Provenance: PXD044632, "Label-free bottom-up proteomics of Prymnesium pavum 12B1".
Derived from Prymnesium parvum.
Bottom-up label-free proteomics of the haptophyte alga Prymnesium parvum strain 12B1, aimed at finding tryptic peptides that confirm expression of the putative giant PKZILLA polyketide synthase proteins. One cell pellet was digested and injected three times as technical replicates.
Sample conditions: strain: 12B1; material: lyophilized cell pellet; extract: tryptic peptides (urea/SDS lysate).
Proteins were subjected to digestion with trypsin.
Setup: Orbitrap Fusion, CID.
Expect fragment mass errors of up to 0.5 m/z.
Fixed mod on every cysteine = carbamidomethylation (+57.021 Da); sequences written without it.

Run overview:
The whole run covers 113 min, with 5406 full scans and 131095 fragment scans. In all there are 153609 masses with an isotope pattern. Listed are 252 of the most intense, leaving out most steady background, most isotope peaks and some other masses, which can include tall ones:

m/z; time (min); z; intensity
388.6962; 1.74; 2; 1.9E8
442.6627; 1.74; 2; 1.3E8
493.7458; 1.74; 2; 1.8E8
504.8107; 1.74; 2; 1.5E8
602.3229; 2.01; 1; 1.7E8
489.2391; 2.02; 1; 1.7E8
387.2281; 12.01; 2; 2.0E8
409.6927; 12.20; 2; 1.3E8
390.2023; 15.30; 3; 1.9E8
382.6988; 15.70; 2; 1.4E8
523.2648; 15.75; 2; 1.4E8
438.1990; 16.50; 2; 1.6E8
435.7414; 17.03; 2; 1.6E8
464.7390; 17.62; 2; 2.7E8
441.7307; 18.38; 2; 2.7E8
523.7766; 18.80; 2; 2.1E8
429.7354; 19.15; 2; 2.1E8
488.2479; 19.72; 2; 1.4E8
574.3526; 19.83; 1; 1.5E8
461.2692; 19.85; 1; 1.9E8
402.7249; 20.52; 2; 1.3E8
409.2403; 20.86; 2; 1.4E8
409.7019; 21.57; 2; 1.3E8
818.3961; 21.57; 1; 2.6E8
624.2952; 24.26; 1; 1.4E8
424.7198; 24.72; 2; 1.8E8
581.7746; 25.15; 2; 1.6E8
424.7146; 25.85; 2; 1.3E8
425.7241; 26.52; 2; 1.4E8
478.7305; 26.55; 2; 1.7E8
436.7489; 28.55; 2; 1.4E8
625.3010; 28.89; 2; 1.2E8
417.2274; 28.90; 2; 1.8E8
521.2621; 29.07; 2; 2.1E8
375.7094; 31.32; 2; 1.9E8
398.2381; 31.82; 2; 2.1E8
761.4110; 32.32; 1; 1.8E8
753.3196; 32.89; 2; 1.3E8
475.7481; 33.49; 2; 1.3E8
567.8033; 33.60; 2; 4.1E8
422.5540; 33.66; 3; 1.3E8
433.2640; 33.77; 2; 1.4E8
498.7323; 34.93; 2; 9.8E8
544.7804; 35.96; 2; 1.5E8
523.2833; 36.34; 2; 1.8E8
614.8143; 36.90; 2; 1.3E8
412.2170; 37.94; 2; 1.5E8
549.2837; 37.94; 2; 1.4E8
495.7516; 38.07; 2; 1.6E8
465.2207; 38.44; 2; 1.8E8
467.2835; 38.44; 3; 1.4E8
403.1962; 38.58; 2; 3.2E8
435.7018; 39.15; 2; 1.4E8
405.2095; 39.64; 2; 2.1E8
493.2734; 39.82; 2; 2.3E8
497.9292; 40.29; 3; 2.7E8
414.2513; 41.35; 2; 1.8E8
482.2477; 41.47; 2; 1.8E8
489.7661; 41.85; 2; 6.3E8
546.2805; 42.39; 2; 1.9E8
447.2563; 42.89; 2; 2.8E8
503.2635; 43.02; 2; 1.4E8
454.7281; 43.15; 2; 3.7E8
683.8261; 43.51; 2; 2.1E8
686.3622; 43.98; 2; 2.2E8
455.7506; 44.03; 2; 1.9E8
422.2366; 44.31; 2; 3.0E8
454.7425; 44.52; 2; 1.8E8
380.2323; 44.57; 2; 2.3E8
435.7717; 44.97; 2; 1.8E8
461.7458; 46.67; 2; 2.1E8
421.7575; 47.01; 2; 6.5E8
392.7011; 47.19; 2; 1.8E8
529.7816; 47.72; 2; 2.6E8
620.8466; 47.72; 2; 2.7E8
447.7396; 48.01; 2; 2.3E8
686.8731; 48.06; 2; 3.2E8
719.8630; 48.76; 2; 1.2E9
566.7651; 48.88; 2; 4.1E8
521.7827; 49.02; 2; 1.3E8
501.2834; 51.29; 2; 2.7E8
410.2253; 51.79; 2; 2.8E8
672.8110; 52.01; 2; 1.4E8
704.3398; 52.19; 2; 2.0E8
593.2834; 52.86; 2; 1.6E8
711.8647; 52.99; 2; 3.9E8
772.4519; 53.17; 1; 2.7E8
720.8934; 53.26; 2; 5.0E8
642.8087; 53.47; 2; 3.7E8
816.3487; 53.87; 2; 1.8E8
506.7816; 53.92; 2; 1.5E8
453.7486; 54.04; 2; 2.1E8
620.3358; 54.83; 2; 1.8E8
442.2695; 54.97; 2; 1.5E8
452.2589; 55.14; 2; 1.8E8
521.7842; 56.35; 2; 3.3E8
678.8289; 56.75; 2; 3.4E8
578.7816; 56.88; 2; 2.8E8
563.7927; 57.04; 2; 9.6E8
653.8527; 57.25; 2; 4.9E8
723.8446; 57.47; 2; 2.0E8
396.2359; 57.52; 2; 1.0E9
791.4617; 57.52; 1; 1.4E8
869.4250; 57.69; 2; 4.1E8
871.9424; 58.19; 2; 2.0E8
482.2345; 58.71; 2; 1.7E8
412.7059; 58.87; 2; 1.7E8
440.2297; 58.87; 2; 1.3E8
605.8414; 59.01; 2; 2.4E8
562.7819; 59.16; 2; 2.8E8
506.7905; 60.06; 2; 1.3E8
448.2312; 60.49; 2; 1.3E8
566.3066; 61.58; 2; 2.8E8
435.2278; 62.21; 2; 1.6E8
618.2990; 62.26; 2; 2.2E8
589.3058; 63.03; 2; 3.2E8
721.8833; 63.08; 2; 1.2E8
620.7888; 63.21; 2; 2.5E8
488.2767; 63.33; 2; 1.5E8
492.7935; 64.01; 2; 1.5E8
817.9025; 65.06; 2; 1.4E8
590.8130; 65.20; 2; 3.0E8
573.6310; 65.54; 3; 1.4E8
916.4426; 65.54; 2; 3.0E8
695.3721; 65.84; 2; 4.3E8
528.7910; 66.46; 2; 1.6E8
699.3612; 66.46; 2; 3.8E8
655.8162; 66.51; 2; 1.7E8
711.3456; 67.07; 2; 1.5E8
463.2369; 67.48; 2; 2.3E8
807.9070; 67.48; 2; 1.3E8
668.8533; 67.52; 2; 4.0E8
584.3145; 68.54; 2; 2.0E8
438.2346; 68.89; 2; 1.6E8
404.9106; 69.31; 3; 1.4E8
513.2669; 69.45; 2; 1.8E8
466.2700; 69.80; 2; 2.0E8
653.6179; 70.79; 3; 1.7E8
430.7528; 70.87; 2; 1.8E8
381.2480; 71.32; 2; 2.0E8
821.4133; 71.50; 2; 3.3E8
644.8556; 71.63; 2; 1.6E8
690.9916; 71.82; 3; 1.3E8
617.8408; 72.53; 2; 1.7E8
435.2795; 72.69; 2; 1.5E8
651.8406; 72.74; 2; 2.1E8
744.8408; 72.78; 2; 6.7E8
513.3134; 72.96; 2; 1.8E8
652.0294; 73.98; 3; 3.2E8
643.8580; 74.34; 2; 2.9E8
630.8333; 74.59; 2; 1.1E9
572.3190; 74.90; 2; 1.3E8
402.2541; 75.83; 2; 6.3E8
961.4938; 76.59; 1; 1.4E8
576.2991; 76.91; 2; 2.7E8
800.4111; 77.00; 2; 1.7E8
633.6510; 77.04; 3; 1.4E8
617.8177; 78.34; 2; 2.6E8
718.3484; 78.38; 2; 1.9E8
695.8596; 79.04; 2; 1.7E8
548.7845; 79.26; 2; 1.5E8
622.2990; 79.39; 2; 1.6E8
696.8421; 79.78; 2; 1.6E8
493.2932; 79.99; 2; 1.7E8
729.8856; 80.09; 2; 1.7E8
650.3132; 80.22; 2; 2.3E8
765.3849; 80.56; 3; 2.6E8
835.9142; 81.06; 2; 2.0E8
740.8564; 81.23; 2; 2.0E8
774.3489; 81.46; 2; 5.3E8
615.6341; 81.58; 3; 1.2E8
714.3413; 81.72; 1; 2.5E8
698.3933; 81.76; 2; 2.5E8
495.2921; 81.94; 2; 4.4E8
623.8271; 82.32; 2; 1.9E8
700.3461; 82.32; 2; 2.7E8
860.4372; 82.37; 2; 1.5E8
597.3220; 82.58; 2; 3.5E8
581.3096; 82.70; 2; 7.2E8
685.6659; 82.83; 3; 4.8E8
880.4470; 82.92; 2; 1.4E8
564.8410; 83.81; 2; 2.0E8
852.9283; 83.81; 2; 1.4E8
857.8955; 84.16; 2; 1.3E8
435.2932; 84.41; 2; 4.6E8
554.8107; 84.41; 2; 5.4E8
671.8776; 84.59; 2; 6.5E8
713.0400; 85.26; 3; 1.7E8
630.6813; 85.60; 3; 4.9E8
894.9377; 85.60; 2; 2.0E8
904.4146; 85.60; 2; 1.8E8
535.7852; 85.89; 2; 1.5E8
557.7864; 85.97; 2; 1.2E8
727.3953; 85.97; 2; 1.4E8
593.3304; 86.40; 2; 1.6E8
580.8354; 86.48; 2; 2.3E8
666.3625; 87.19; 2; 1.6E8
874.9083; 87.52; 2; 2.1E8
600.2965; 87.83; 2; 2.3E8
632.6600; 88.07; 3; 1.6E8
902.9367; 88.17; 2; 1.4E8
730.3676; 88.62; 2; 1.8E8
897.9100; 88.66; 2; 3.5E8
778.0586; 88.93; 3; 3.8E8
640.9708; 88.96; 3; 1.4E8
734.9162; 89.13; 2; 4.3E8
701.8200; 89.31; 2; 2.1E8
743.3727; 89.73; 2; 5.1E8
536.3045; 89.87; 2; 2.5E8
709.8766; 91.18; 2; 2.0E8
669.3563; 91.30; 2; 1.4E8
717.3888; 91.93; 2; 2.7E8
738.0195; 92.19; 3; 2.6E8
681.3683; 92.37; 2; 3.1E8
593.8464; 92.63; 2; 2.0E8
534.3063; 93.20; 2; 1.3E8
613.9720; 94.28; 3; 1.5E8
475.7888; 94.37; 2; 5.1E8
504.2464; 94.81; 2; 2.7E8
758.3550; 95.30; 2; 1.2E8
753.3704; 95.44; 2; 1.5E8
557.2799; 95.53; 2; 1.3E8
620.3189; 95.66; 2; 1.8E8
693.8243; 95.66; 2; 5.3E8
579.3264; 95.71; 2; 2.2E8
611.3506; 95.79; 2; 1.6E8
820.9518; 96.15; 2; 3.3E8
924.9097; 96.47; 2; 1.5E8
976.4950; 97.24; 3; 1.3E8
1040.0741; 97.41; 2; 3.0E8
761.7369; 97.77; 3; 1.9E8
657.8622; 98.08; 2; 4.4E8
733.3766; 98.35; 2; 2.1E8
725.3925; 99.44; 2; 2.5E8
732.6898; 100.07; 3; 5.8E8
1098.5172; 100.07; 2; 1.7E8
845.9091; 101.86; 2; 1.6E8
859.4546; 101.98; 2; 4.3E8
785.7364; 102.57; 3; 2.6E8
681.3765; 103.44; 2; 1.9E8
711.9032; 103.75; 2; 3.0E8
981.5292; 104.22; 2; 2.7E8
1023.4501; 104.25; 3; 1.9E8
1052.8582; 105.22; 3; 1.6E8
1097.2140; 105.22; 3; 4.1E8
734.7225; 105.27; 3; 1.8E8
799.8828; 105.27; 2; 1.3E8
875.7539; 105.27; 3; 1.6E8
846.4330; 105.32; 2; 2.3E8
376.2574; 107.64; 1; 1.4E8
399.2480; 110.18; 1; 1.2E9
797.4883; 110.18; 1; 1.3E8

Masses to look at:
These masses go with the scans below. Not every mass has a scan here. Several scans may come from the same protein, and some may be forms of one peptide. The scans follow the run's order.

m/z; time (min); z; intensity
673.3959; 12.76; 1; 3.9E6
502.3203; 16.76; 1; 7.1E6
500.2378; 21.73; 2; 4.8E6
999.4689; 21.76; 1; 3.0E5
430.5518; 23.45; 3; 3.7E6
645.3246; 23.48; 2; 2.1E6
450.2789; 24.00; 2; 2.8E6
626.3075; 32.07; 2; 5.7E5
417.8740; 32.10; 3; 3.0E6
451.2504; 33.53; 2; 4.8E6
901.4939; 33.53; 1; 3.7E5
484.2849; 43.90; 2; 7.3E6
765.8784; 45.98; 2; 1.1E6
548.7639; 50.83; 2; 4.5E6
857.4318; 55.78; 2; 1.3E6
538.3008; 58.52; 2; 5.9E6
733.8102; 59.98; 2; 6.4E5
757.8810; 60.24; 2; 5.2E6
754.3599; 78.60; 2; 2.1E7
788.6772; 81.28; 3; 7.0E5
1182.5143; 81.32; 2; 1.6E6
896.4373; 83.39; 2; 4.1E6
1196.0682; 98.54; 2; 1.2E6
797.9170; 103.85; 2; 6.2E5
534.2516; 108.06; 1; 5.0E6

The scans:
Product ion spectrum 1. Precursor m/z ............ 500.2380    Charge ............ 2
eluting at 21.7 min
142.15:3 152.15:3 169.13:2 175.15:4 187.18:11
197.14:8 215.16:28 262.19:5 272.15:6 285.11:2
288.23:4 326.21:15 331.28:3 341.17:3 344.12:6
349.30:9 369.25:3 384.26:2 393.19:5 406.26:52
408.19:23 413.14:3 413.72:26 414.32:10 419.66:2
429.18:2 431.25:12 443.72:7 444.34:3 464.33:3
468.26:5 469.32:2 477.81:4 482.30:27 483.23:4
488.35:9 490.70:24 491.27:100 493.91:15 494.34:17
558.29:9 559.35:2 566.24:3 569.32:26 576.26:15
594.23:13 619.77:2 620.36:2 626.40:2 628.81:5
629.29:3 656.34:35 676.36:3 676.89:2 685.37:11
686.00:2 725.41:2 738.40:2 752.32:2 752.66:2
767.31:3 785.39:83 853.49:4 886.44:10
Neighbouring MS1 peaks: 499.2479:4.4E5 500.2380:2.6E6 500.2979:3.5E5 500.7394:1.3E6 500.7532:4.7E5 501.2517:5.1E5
Sequences that fit:
  LTESYGSSR [near certain]
Peaks accounted for:
y1+ 175.15
a2+ 187.18
b2-H2O+ 197.14
b2+ 215.16
y2+ 262.19
b3-H2O+ 326.21
y3-H2O+ 331.28
b3+ 344.12
y3+ 349.30
y7++ 393.19
y4+ 406.26
b4-H2O+ 413.14
b4+ 431.25
y8++ 443.72
p-H2O++ 491.27
y5+ 569.32
b5-H2O+ 576.26
b5+ 594.23
y6+ 656.34
b7+ 738.40
y7-H2O+ 767.31
y7+ 785.39
y8+ 886.44

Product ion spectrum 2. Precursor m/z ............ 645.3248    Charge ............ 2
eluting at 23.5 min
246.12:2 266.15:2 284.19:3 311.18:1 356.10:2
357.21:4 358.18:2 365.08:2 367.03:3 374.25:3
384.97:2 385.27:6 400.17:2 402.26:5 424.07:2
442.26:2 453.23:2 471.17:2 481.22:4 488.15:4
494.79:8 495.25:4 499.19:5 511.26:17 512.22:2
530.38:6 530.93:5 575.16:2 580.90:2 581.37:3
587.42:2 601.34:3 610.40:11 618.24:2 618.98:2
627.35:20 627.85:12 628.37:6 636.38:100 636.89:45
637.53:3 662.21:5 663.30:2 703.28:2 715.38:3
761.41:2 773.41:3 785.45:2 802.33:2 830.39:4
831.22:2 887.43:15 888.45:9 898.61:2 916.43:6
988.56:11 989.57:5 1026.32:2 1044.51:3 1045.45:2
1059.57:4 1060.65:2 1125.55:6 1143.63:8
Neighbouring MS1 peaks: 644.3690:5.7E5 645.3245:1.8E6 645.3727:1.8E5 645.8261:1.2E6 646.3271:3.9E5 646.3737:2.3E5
Sequences that fit:
  ETATGGYVHQVK [near certain]
Peaks accounted for:
y2+ 246.12
b3-H2O+ 284.19
y3-NH3+ 357.21
y3+ 374.25
b4-H2O+ 385.27
b5-H2O+ 442.26
y9++ 494.79
b6-H2O+ 499.19
y4+ 511.26
y4+ M+1 512.22
y10++ 530.38
y11++ 580.90
y5+ 610.40
p-H2O++ 636.38
b7-H2O+ 662.21
b7-H2O+ M+1 663.30
b8-H2O+ 761.41
y6+ 773.41
y7+ 830.39
y7+ M+1 831.22
y8+ 887.43
y8+ M+1 888.45
b9+ 916.43
y9+ 988.56
y9+ M+1 989.57
b10+ 1044.51
y10+ 1059.57
y10+ M+1 1060.65
b11-H2O+ 1125.55

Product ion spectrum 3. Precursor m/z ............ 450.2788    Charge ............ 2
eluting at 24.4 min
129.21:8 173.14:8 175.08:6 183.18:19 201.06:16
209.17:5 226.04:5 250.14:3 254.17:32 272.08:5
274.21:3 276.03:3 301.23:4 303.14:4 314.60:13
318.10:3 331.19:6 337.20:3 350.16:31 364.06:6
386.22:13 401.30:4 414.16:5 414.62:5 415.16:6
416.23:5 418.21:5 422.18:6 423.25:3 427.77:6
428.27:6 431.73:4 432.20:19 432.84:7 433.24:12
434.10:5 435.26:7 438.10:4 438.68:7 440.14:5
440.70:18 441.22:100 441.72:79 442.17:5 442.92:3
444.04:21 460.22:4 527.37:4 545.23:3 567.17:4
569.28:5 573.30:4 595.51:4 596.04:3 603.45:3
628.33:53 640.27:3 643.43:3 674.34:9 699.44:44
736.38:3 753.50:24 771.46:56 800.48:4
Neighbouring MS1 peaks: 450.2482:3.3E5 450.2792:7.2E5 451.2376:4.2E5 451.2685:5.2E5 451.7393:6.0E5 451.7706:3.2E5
Sequences that fit:
  KPTLEAIK [near certain]
Peaks accounted for:
y1-H2O+ 129.21
b2-NH3+ 209.17
b2+ 226.04
y3+ 331.19
y7++ 386.22
p-H2O++ 441.22
y4+ 460.22
b5+ 569.28
y5+ 573.30
b6+ 640.27
y6+ 674.34
b7-NH3+ 736.38
b7+ 753.50
y7+ 771.46

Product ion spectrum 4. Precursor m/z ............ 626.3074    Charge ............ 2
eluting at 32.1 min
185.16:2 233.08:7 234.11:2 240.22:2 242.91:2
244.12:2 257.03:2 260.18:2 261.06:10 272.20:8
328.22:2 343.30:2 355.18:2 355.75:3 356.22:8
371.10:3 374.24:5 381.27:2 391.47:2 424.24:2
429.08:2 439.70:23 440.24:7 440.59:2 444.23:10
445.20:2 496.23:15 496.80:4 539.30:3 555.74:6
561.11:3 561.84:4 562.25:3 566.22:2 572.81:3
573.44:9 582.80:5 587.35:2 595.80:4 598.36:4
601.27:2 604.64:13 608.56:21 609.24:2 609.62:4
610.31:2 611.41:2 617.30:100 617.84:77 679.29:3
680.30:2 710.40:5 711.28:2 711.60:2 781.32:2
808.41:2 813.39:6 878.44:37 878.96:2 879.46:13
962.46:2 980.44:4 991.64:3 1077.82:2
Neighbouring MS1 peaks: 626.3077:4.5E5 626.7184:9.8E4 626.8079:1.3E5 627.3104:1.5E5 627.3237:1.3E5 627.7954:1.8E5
Sequences that fit:
  EMLPAHETAPR [near certain]
Peaks accounted for:
a2+ 233.08
b2-NH3+ 244.12
b2+ 261.06
y2+ 272.20
y3+ 343.30
y6++ 355.75
b3-H2O+ 356.22
b3+ 374.24
y8++ 439.70
y4+ 444.23
y4+ M+1 445.20
y9++ 496.23
y10++ 561.84
y5+ 573.44
p-H2O++ 617.30
b6+ 679.29
b6+ M+1 680.30
y6+ 710.40
y6+ M+1 711.28
b7+ 808.41
y8+ 878.44
b9+ 980.44
y9+ 991.64

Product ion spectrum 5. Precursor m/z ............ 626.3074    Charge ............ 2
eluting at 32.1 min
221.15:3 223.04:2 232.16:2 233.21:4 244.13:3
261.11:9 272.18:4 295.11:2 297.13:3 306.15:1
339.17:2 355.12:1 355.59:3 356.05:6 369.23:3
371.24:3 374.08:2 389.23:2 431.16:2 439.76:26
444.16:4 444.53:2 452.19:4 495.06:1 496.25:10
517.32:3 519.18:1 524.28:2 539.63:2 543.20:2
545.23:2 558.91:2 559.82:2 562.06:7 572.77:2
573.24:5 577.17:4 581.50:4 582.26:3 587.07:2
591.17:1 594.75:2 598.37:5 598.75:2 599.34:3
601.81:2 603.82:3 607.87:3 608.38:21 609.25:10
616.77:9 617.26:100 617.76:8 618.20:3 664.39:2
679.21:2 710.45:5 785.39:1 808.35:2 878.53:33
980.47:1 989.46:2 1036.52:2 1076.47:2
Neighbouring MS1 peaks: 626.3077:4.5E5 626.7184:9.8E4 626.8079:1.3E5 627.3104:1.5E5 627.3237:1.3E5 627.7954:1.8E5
The same precursor as scan 4 and at about the same time. The peaks in common include scan 4's b7+, y2+, y4+, y5+, y6+, y8+, y8++ and y9++.
Sequences that fit:
  EMLPAHETAPR [near certain]
Peaks accounted for:
a2+ 233.21
b2+ 261.11
y2+ 272.18
b3+ 374.08
y8++ 439.76
y4+ 444.16
y9++ 496.25
y5+ 573.24
p-H2O++ 617.26
b6+ 679.21
y6+ 710.45
b7+ 808.35
y8+ 878.53

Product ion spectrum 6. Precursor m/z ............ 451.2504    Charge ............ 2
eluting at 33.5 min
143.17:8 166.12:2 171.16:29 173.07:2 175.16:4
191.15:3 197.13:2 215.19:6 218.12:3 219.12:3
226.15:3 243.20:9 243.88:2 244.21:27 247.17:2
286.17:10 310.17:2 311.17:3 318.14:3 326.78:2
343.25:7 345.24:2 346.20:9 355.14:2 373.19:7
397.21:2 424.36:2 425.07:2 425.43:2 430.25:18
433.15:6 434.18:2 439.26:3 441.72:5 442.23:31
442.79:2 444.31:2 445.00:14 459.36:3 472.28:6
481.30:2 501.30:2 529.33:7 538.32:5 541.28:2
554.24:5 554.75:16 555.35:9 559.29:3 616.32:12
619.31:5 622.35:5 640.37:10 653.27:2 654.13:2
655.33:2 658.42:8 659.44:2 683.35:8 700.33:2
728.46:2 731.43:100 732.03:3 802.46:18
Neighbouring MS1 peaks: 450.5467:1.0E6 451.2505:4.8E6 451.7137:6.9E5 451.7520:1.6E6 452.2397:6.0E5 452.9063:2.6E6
Sequences that fit:
  VADSVSVPK [near certain]
Peaks accounted for:
a2+ 143.17
b2+ 171.16
y2-H2O+ 226.15
y2+ 244.21
b3+ 286.17
y3+ 343.25
b4-H2O+ 355.14
b4+ 373.19
y4+ 430.25
p-H2O++ 442.23
b5+ 472.28
y5+ 529.33
b6-H2O+ 541.28
b6+ 559.29
y6+ 616.32
b7-H2O+ 640.37
b7+ 658.42
b7+ M+1 659.44
y7+ 731.43
y8+ 802.46

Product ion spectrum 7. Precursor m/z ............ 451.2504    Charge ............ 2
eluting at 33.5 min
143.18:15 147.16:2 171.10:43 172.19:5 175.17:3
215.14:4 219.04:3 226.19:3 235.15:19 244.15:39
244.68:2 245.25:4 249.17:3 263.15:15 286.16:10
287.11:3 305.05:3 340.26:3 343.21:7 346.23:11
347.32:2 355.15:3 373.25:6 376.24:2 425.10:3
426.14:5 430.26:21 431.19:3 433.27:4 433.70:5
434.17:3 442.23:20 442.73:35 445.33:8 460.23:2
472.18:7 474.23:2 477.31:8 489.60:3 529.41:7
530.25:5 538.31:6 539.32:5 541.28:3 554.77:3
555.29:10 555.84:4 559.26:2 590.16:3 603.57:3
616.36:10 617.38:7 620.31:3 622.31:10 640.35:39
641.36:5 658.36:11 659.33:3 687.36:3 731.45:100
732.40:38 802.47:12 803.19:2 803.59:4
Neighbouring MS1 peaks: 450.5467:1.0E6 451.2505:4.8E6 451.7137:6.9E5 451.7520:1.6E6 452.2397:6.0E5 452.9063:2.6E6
Same precursor as scan 6 and at about the same time. The peaks in common include that scan's b7+, y2+, y3+, y4+, y5+, y6+, y7+ and y8+.
Sequences that fit:
  VADSVSVPK [near certain]
Peaks accounted for:
a2+ 143.18
y1+ 147.16
b2+ 171.10
y2-H2O+ 226.19
y2+ 244.15
b3+ 286.16
y3+ 343.21
b4-H2O+ 355.15
b4+ 373.25
y4+ 430.26
y4+ M+1 431.19
p-H2O++ 442.73
b5+ 472.18
y5+ 529.41
b6-H2O+ 541.28
b6+ 559.26
y6+ 616.36
b7-H2O+ 640.35
b7-H2O+ M+1 641.36
b7+ 658.36
b7+ M+1 659.33
y7+ 731.45
y7+ M+1 732.40
y8+ 802.47

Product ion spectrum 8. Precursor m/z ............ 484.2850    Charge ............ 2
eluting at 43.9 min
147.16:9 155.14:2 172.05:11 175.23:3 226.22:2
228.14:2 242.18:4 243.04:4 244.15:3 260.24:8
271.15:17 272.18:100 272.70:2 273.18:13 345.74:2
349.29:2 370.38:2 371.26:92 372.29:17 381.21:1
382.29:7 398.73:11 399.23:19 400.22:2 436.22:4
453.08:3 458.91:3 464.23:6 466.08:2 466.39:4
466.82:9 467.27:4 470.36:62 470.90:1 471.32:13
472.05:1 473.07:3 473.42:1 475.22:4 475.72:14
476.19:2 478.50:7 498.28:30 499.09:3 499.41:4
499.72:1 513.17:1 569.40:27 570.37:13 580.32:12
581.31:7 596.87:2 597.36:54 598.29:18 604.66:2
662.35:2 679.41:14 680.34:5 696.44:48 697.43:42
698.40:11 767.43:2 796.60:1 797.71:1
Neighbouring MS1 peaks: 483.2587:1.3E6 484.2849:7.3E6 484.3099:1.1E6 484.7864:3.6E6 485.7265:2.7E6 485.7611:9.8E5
Sequences that fit:
  GNVQVVVPR [near certain]
Peaks accounted for:
b2-NH3+ 155.14
b2+ 172.05
y1+ 175.23
b3+ 271.15
y2+ 272.18
y6++ 349.29
y3+ 371.26
y3+ M+1 372.29
b4-H2O+ 381.21
b4-NH3+ 382.29
y7++ 398.73
b4+ 399.23
b4+ M+1 400.22
y4+ 470.36
b5+ 498.28
b5+ M+1 499.09
y5+ 569.40
y5+ M+1 570.37
b6-NH3+ 580.32
b6+ 597.36
b6+ M+1 598.29
b7-NH3+ 679.41
b7+ 696.44
y6+ 697.43
y6+ M+1 698.40

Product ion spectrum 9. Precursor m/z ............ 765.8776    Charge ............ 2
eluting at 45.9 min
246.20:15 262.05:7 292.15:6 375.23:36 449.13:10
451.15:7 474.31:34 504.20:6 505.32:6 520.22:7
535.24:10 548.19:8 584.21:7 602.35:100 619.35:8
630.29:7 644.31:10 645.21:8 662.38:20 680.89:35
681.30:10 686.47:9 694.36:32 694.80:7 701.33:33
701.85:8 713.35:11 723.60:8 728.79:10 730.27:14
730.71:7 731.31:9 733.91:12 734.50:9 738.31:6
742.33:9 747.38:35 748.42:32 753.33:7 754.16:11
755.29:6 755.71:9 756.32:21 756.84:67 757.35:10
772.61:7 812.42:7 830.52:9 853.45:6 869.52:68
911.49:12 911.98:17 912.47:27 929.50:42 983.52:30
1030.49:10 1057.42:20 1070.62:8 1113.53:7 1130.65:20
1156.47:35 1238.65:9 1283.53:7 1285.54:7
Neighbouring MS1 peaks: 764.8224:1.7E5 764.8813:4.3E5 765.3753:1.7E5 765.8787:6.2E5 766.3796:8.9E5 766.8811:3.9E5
Sequences that fit:
  AVTEM[+15.9949]NPAVQVEAR [near certain]
Peaks accounted for:
y2+ 246.20
y3+ 375.23
y4+ 474.31
a5+ 520.22
b5+ 548.19
y5+ 602.35
y11++ 630.29
b6-H2O+ 644.31
b6+ 662.38
y12++ 680.89
y6+ 701.33
b7-NH3+ 742.33
p-H2O++ 756.84
y7+ 772.61
b8-H2O+ 812.42
b8+ 830.52
y8+ 869.52
b9-H2O+ 911.49
b9-NH3+ 912.47
b9+ 929.50
y9+ 983.52
b10+ 1057.42
y10-NH3+ 1113.53
y10+ 1130.65
b11+ 1156.47
b12+ 1285.54

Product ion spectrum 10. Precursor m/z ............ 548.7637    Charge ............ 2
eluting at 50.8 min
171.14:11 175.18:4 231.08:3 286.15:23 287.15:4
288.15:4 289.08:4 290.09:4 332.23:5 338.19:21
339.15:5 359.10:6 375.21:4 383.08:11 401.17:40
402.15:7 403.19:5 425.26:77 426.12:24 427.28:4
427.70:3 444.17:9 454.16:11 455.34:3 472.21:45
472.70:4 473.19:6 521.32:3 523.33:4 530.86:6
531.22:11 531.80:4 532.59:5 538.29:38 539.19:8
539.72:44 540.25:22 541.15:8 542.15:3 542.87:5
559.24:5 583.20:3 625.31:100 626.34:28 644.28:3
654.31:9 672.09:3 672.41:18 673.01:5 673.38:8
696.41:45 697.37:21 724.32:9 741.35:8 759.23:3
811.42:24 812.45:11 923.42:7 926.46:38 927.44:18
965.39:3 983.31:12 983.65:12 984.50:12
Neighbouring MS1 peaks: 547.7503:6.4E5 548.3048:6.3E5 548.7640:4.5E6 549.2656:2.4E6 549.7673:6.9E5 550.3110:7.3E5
Sequences that fit:
  ADGDLYVSTR [long shot]
Peaks accounted for:
y1+ 175.18
b4+ 359.10
y4-H2O+ or a5+ 444.17
b5-H2O+ 454.16
b5-H2O+ M+1 455.34
b5+ 472.21
p-H2O++ 539.72
y5+ 625.31
y5+ M+1 626.34

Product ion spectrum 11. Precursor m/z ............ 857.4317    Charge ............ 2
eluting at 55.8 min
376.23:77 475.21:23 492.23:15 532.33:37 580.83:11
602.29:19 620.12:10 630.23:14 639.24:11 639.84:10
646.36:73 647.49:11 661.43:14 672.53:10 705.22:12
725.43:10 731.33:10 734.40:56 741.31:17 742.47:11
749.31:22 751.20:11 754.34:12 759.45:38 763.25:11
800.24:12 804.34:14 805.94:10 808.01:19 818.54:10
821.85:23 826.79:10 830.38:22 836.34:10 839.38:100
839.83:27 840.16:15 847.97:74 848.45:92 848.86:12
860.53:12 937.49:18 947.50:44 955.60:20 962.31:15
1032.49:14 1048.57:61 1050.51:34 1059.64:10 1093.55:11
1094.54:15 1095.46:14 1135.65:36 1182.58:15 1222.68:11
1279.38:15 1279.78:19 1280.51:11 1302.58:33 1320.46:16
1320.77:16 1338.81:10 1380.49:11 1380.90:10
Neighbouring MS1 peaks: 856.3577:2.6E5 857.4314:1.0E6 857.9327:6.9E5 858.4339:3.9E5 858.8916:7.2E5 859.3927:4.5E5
Sequences that fit:
  VFSTGSSTSTINGVTQK [near certain]
Peaks accounted for:
y3+ 376.23
y4+ 475.21
b5+ 492.23
y5+ 532.33
y6+ 646.36
y6+ M+1 647.49
y15++ 734.40
b8-H2O+ 749.31
y7+ 759.45
y16++ 808.01
b9-H2O+ 836.34
p-H2O++ 848.45
y8+ 860.53
b10-H2O+ 937.49
y9+ 947.50
y10+ 1048.57
b11-H2O+ 1050.51
y11+ 1135.65
b12+ 1182.58
y12+ 1222.68
y13+ 1279.78
b14+ 1338.81

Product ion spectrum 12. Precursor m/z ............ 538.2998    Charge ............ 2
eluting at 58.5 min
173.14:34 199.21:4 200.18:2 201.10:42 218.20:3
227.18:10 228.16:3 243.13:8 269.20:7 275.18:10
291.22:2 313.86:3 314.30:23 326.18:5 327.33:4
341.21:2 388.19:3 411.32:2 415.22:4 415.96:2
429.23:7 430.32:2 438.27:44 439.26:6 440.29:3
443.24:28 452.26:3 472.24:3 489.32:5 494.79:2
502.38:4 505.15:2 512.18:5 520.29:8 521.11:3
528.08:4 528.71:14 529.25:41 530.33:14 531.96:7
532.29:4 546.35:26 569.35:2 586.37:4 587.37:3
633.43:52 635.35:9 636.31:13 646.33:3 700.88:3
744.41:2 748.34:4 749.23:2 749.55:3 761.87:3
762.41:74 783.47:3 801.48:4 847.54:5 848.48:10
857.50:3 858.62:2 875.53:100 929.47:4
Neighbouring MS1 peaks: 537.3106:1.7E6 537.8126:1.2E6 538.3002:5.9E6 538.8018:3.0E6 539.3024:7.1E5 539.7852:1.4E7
Sequences that fit:
  SLLESGTLGAK [near certain]
Peaks accounted for:
a2+ 173.14
b2+ 201.10
y2+ 218.20
y3+ 275.18
b3+ 314.30
y4+ 388.19
a4+ 415.22
y9++ 438.27
b4+ 443.24
y5+ 489.32
y10++ 494.79
p-H2O++ 529.25
y6+ 546.35
b6-H2O+ 569.35
b6+ 587.37
y7+ 633.43
y8-H2O+ 744.41
y8+ 762.41
b8-H2O+ 783.47
b8+ 801.48
y9-H2O+ 857.50
y9-H2O+ M+1 858.62
y9+ 875.53
b10+ 929.47

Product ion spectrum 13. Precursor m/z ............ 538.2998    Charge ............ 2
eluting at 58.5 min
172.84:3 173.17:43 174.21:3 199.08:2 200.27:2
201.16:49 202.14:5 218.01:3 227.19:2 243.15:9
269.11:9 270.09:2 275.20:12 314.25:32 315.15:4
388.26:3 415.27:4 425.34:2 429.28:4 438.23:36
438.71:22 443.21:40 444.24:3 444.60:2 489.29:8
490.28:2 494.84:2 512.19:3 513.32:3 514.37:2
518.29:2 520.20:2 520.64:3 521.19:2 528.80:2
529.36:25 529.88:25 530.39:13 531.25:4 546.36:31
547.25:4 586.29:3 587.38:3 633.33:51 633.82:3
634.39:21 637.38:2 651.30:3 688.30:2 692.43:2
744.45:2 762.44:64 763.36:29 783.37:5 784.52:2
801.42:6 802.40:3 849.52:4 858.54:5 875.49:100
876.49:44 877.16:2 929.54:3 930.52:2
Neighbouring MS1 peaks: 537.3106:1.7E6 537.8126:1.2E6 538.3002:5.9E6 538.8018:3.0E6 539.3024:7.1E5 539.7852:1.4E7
Same precursor as scan 12 and at about the same time. Recurring here: scan 12's y4+, y5+, y6+, y7+, y8+, y9+, y9++ and y10++.
Sequences that fit:
  SLLESGTLGAK [near certain]
Peaks accounted for:
a2+ 173.17
b2+ 201.16
y3+ 275.20
b3+ 314.25
y4+ 388.26
a4+ 415.27
b4-H2O+ 425.34
y9++ 438.23
b4+ 443.21
b4+ M+1 444.24
y5+ 489.29
y5+ M+1 490.28
y10++ 494.84
y6+ 546.36
y6+ M+1 547.25
b6+ 587.38
y7+ 633.33
y8-H2O+ 744.45
y8+ 762.44
y8+ M+1 763.36
b8-H2O+ 783.37
b8-H2O+ M+1 784.52
b8+ 801.42
b8+ M+1 802.40
y9+ 875.49
y9+ M+1 876.49
b10+ 929.54

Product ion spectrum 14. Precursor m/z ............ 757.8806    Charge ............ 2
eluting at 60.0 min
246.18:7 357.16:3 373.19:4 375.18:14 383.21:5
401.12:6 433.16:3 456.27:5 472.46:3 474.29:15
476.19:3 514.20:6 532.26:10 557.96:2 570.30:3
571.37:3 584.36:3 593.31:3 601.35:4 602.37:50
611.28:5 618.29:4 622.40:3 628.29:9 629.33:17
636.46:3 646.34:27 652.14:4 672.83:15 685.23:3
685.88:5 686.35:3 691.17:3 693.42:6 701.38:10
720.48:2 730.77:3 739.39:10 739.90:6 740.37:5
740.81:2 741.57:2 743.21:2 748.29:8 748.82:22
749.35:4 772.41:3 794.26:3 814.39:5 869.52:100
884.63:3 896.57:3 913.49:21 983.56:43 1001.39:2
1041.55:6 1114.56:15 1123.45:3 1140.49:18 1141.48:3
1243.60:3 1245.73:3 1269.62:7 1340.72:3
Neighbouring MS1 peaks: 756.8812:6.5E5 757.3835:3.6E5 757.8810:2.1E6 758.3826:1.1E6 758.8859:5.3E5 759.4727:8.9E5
Against scan 9, this peptide measures about 15.99 Da lighter. Recurring here: scan 9's y2+, y3+, y4+, y5+, y6+, y7+, y8+ and y9+. Moved by the same mass: that scan's b5+ to 532.26, b6+ to 646.34, b8+ to 814.39, b9+ to 913.49, b10+ to 1041.55.
Sequences that fit:
  AVTEMNPAVQVEAR [near certain]
Peaks accounted for:
y2+ 246.18
y3-H2O+ 357.16
a4+ 373.19
y3+ 375.18
b4-H2O+ 383.21
b4+ 401.12
y4-H2O+ 456.27
y4+ 474.29
b5-H2O+ 514.20
b5+ 532.26
y10++ 557.96
y5-H2O+ 584.36
y5+ 602.37
a6+ 618.29
y11++ 622.40
b6-H2O+ 628.29
b6-NH3+ 629.33
b6+ 646.34
y12++ 672.83
y6+ 701.38
p-H2O++ 748.82
y7+ 772.41
b8+ 814.39
y8+ 869.52
b9+ 913.49
y9+ 983.56
b10+ 1041.55
y10+ 1114.56
b11+ 1140.49
b11+ M+1 1141.48
y11+ 1243.60
b12+ 1269.62
b13+ 1340.72

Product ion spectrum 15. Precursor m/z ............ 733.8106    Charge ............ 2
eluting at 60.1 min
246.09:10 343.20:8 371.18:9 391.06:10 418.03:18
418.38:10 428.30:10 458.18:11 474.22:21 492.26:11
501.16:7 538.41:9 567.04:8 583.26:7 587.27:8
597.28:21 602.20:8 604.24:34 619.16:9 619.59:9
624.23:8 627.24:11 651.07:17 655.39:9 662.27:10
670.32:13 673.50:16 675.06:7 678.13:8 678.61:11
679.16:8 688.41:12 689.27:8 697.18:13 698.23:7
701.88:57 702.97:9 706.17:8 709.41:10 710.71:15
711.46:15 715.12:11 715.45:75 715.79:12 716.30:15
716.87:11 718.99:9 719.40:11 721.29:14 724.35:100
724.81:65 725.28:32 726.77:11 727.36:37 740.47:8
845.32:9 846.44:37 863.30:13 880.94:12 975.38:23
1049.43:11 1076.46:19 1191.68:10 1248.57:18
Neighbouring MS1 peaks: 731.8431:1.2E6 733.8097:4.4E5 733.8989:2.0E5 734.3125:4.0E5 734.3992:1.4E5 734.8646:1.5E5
Sequences that fit:
  M[+15.9949]AGDTEIEWNER [near certain]
Peaks accounted for:
b4+ 391.06
y3+ 418.03
b5-H2O+ 474.22
b5+ 492.26
y4+ 604.24
p-H2O++ 724.35
b8-H2O+ 845.32
y6+ 846.44
b8+ 863.30
y7+ 975.38
b9+ 1049.43
y8+ 1076.46
y10+ 1248.57

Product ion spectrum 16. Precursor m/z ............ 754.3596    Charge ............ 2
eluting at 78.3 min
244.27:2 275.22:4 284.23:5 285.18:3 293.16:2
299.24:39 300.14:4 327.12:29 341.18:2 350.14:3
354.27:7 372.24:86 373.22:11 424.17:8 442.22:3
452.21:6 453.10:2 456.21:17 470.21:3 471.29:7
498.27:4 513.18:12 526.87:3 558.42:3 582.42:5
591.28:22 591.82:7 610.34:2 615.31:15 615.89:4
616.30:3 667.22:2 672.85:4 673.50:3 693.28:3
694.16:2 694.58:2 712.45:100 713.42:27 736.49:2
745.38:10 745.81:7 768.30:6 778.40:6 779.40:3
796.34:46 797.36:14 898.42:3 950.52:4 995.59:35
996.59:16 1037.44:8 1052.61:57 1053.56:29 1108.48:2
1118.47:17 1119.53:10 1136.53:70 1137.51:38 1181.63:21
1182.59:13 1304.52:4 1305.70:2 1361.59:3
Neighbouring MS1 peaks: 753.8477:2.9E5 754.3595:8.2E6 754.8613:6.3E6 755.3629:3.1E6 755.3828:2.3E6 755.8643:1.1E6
Sequences that fit:
  YYEGPWPGSVPAGK [near certain]
Peaks accounted for:
y3+ 275.22
a2+ 299.24
b2+ 327.12
y4-H2O+ 354.27
y4+ 372.24
y4+ M+1 373.22
b3+ 456.21
y5+ 471.29
y10++ 498.27
b4+ 513.18
y11++ 526.87
y6+ 558.42
y12++ 591.28
b5+ 610.34
y7+ 615.31
y13++ 672.85
y8+ 712.45
y8+ M+1 713.42
p-H2O++ 745.38
a6+ 768.30
b6-H2O+ 778.40
b6-H2O+ M+1 779.40
b6+ 796.34
b6+ M+1 797.36
y9+ 898.42
b8+ 950.52
y10+ 995.59
y10+ M+1 996.59
b9+ 1037.44
y11+ 1052.61
y11+ M+1 1053.56
b10-H2O+ 1118.47
b10-H2O+ M+1 1119.53
b10+ 1136.53
b10+ M+1 1137.51
y12+ 1181.63
y12+ M+1 1182.59
b12+ 1304.52
b12+ M+1 1305.70
b13+ 1361.59

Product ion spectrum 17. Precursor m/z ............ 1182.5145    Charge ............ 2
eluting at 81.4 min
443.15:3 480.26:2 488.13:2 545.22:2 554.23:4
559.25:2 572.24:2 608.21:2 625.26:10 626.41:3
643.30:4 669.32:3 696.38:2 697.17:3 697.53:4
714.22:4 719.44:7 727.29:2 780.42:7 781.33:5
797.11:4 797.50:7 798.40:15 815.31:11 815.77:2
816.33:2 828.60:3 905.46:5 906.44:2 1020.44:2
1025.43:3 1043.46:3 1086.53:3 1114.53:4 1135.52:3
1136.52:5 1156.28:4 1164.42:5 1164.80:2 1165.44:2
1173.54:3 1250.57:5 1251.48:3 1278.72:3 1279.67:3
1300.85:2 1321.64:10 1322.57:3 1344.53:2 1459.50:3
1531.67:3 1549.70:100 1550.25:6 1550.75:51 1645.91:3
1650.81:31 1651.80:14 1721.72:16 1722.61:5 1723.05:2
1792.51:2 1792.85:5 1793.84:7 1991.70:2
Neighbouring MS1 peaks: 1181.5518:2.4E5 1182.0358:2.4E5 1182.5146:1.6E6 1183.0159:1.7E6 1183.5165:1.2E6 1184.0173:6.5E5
Sequences that fit:
  EAENQAATPMADDDSVCADIIK [near certain]
Peaks accounted for:
b5-H2O+ 554.23
y5+ 559.25
b5+ 572.24
b6-H2O+ 625.26
b6-H2O+ M+1 626.41
b6+ 643.30
b7-H2O+ 696.38
b7-NH3+ 697.17
b7+ 714.22
y6+ 719.44
b8-H2O+ 797.50
b8-NH3+ 798.40
b8+ 815.31
y8+ 905.46
y8+ M+1 906.44
y9+ 1020.44
b10-H2O+ 1025.43
b10+ 1043.46
a11+ 1086.53
b11+ 1114.53
y10+ 1135.52
p-H2O++ 1173.54
y11+ 1250.57
y11+ M+1 1251.48
y12+ 1321.64
y12+ M+1 1322.57
b13+ 1344.53
b14+ 1459.50
y14-H2O+ 1531.67
y14+ 1549.70
y15+ 1650.81
y15+ M+1 1651.80
y16+ 1721.72
y16+ M+1 1722.61
y17+ 1792.85
y17+ M+1 1793.84
b19+ 1991.70

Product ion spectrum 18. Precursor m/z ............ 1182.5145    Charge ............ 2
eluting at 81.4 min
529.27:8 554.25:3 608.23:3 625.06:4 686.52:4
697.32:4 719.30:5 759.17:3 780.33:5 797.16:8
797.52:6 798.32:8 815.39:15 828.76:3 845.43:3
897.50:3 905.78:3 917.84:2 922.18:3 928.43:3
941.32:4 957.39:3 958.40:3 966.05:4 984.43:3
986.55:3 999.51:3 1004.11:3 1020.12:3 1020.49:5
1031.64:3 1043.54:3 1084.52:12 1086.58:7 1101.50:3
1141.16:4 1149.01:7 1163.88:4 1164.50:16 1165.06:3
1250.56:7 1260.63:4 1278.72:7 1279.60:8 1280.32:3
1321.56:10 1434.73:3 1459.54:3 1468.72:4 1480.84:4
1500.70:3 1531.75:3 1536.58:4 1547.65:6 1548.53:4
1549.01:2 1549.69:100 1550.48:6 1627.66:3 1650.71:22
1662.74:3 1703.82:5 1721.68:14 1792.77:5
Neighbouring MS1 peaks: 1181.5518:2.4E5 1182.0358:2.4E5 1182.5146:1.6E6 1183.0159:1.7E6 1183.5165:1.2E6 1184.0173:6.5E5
The same precursor as scan 17 and at about the same time. Recurring here: scan 17's y6+, y9+, y11+, y12+, y14+, y15+, y16+ and y17+.
Sequences that fit:
  EAENQAATPMADDDSVCADIIK [very likely]
Peaks accounted for:
b5-H2O+ 554.25
b7-NH3+ 697.32
y6+ 719.30
b8-NH3+ 798.32
b8+ 815.39
y9+ 1020.49
b10+ 1043.54
y11+ 1250.56
y12+ 1321.56
b14+ 1459.54
y14+ 1549.69
b16-H2O+ 1627.66
y15+ 1650.71
y16-H2O+ 1703.82
y16+ 1721.68
y17+ 1792.77

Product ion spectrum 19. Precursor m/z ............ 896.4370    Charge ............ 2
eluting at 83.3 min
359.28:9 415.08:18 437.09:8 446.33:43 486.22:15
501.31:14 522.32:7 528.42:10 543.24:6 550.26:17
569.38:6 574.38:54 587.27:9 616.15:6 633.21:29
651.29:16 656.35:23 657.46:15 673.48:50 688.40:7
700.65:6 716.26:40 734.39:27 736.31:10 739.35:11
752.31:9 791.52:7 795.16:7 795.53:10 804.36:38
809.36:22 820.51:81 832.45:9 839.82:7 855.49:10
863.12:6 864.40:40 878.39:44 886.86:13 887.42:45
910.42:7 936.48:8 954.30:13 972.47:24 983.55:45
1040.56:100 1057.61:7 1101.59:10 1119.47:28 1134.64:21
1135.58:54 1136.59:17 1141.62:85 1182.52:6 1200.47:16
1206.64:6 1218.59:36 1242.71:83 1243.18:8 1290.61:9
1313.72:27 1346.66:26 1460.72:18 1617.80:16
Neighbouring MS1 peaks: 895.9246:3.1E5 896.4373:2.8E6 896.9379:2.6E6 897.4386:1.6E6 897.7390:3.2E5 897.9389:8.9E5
Sequences that fit:
  IAM[+15.9949]M[+15.9949]ATTGYFVQSALR [near certain]
Peaks accounted for:
y3+ 359.28
y4+ 446.33
a5+ 522.32
b5+ 550.26
y5+ 574.38
b6-H2O+ 633.21
b6+ 651.29
y6-NH3+ 656.35
y6+ 673.48
b7-H2O+ 734.39
b7+ 752.31
b8-H2O+ 791.52
y14-H2O++ 795.53
y14++ 804.36
b8+ 809.36
y7+ 820.51
y15++ 839.82
p-H2O++ 887.42
b9+ 972.47
y8+ 983.55
y9+ 1040.56
b10-H2O+ 1101.59
b10+ 1119.47
y10+ 1141.62
b11+ 1218.59
y11+ 1242.71
y12+ 1313.72
b12+ 1346.66
y13+ 1460.72
b15+ 1617.80

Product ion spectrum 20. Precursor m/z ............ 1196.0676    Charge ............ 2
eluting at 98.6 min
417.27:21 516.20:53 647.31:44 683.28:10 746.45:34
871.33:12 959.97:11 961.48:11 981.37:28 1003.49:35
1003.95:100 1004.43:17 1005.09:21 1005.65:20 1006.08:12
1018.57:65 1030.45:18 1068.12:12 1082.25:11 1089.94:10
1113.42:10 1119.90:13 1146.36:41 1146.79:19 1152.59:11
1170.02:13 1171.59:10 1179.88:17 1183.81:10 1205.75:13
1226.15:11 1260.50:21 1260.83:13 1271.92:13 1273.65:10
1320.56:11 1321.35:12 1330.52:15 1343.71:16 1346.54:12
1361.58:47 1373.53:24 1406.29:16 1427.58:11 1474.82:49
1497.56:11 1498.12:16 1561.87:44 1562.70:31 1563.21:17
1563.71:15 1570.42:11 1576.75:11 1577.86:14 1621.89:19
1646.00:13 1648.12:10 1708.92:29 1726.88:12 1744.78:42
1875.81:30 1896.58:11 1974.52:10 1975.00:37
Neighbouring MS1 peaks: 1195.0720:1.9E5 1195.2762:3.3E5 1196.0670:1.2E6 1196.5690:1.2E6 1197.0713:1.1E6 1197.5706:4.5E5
Sequences that fit: no peptide assigned

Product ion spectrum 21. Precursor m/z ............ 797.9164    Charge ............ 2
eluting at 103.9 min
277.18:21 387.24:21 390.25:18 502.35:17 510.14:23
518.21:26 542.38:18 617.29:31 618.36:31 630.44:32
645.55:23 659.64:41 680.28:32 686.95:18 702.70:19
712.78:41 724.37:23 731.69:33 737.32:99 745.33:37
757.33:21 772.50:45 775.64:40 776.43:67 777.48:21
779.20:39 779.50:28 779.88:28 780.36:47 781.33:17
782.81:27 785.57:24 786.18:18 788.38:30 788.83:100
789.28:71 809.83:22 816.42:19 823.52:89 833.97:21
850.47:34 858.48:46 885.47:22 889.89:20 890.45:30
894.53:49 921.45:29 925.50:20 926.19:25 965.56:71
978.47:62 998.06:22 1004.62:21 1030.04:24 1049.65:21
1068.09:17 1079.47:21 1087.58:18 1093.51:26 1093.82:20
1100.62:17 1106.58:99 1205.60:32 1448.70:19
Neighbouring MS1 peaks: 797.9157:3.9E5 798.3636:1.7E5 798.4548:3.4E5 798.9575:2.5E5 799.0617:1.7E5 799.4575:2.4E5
Sequences that fit:
  YLLVGAGAIGCEMLK [near certain]
Peaks accounted for:
b2+ 277.18
b3+ 390.25
y4-H2O+ 502.35
b6+ 617.29
y5+ 680.28
y6+ 737.32
b8+ 745.33
p-H2O++ 788.83
y7+ 850.47
b9+ 858.48
y8+ 921.45
y9+ 978.47
y11+ 1106.58
y12+ 1205.60
b14+ 1448.70

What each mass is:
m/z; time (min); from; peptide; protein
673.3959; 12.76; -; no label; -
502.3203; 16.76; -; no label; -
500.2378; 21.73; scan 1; LTESYGSSR; E1 ubiquitin-activating enzyme (A0AB34IAK8)
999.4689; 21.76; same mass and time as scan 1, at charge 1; LTESYGSSR; E1 ubiquitin-activating enzyme (A0AB34IAK8)
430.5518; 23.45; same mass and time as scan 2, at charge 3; ETATGGYVHQVK; E1 ubiquitin-activating enzyme (A0AB34IAK8)
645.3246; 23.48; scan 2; ETATGGYVHQVK; E1 ubiquitin-activating enzyme (A0AB34IAK8)
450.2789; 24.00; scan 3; KPTLEAIK; E1 ubiquitin-activating enzyme (A0AB34IAK8)
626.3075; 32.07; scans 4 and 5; EMLPAHETAPR; E1 ubiquitin-activating enzyme (A0AB34IAK8)
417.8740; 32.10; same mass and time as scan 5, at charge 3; EMLPAHETAPR; E1 ubiquitin-activating enzyme (A0AB34IAK8)
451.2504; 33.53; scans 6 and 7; VADSVSVPK; E1 ubiquitin-activating enzyme (A0AB34IAK8)
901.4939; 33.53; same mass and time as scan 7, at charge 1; VADSVSVPK; E1 ubiquitin-activating enzyme (A0AB34IAK8)
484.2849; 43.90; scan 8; GNVQVVVPR; E1 ubiquitin-activating enzyme (A0AB34IAK8)
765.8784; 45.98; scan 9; AVTEM[+15.9949]NPAVQVEAR; E1 ubiquitin-activating enzyme (A0AB34IAK8)
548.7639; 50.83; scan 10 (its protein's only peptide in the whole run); ADGDLYVSTR (only a guess); Macrocin O-methyltransferase (A0AB34K2N1), if the peptide is right (rests on one peptide)
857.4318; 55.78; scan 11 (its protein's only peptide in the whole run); VFSTGSSTSTINGVTQK; Uncharacterized protein (A0AB34K098) (rests on one peptide)
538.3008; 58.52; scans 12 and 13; SLLESGTLGAK; E1 ubiquitin-activating enzyme (A0AB34IAK8)
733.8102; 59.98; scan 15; M[+15.9949]AGDTEIEWNER; E1 ubiquitin-activating enzyme (A0AB34IAK8)
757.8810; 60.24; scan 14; AVTEMNPAVQVEAR; E1 ubiquitin-activating enzyme (A0AB34IAK8)
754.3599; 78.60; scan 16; YYEGPWPGSVPAGK; Light harvesting protein (A0AB34J0Z7)
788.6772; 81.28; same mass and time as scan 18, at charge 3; EAENQAATPMADDDSVCADIIK; E1 ubiquitin-activating enzyme (A0AB34IAK8)
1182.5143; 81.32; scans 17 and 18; EAENQAATPMADDDSVCADIIK; E1 ubiquitin-activating enzyme (A0AB34IAK8)
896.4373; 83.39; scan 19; IAM[+15.9949]M[+15.9949]ATTGYFVQSALR; Light harvesting protein (A0AB34J0Z7)
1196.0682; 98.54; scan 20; no label; -
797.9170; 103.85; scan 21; YLLVGAGAIGCEMLK; E1 ubiquitin-activating enzyme (A0AB34IAK8)
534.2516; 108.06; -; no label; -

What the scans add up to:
- Scans 1, 2, 3, 4, 5, 6, 7, 8, 9, 12, 13, 14, 15, 17, 18 and 21: 11 peptides of E1 ubiquitin-activating enzyme (AB1Y20_016609, A0AB34IAK8). These scans cover residues 300-311, 384-395, 452-462, 486-500, 550-563, 607-635, 697-704, 801-809 and 824-845 of its 1084 residues.
- Scans 16 and 19: 2 peptides of Light harvesting protein (AB1Y20_006543, A0AB34J0Z7). These scans cover residues 74-89 and 137-150 of its 205 residues.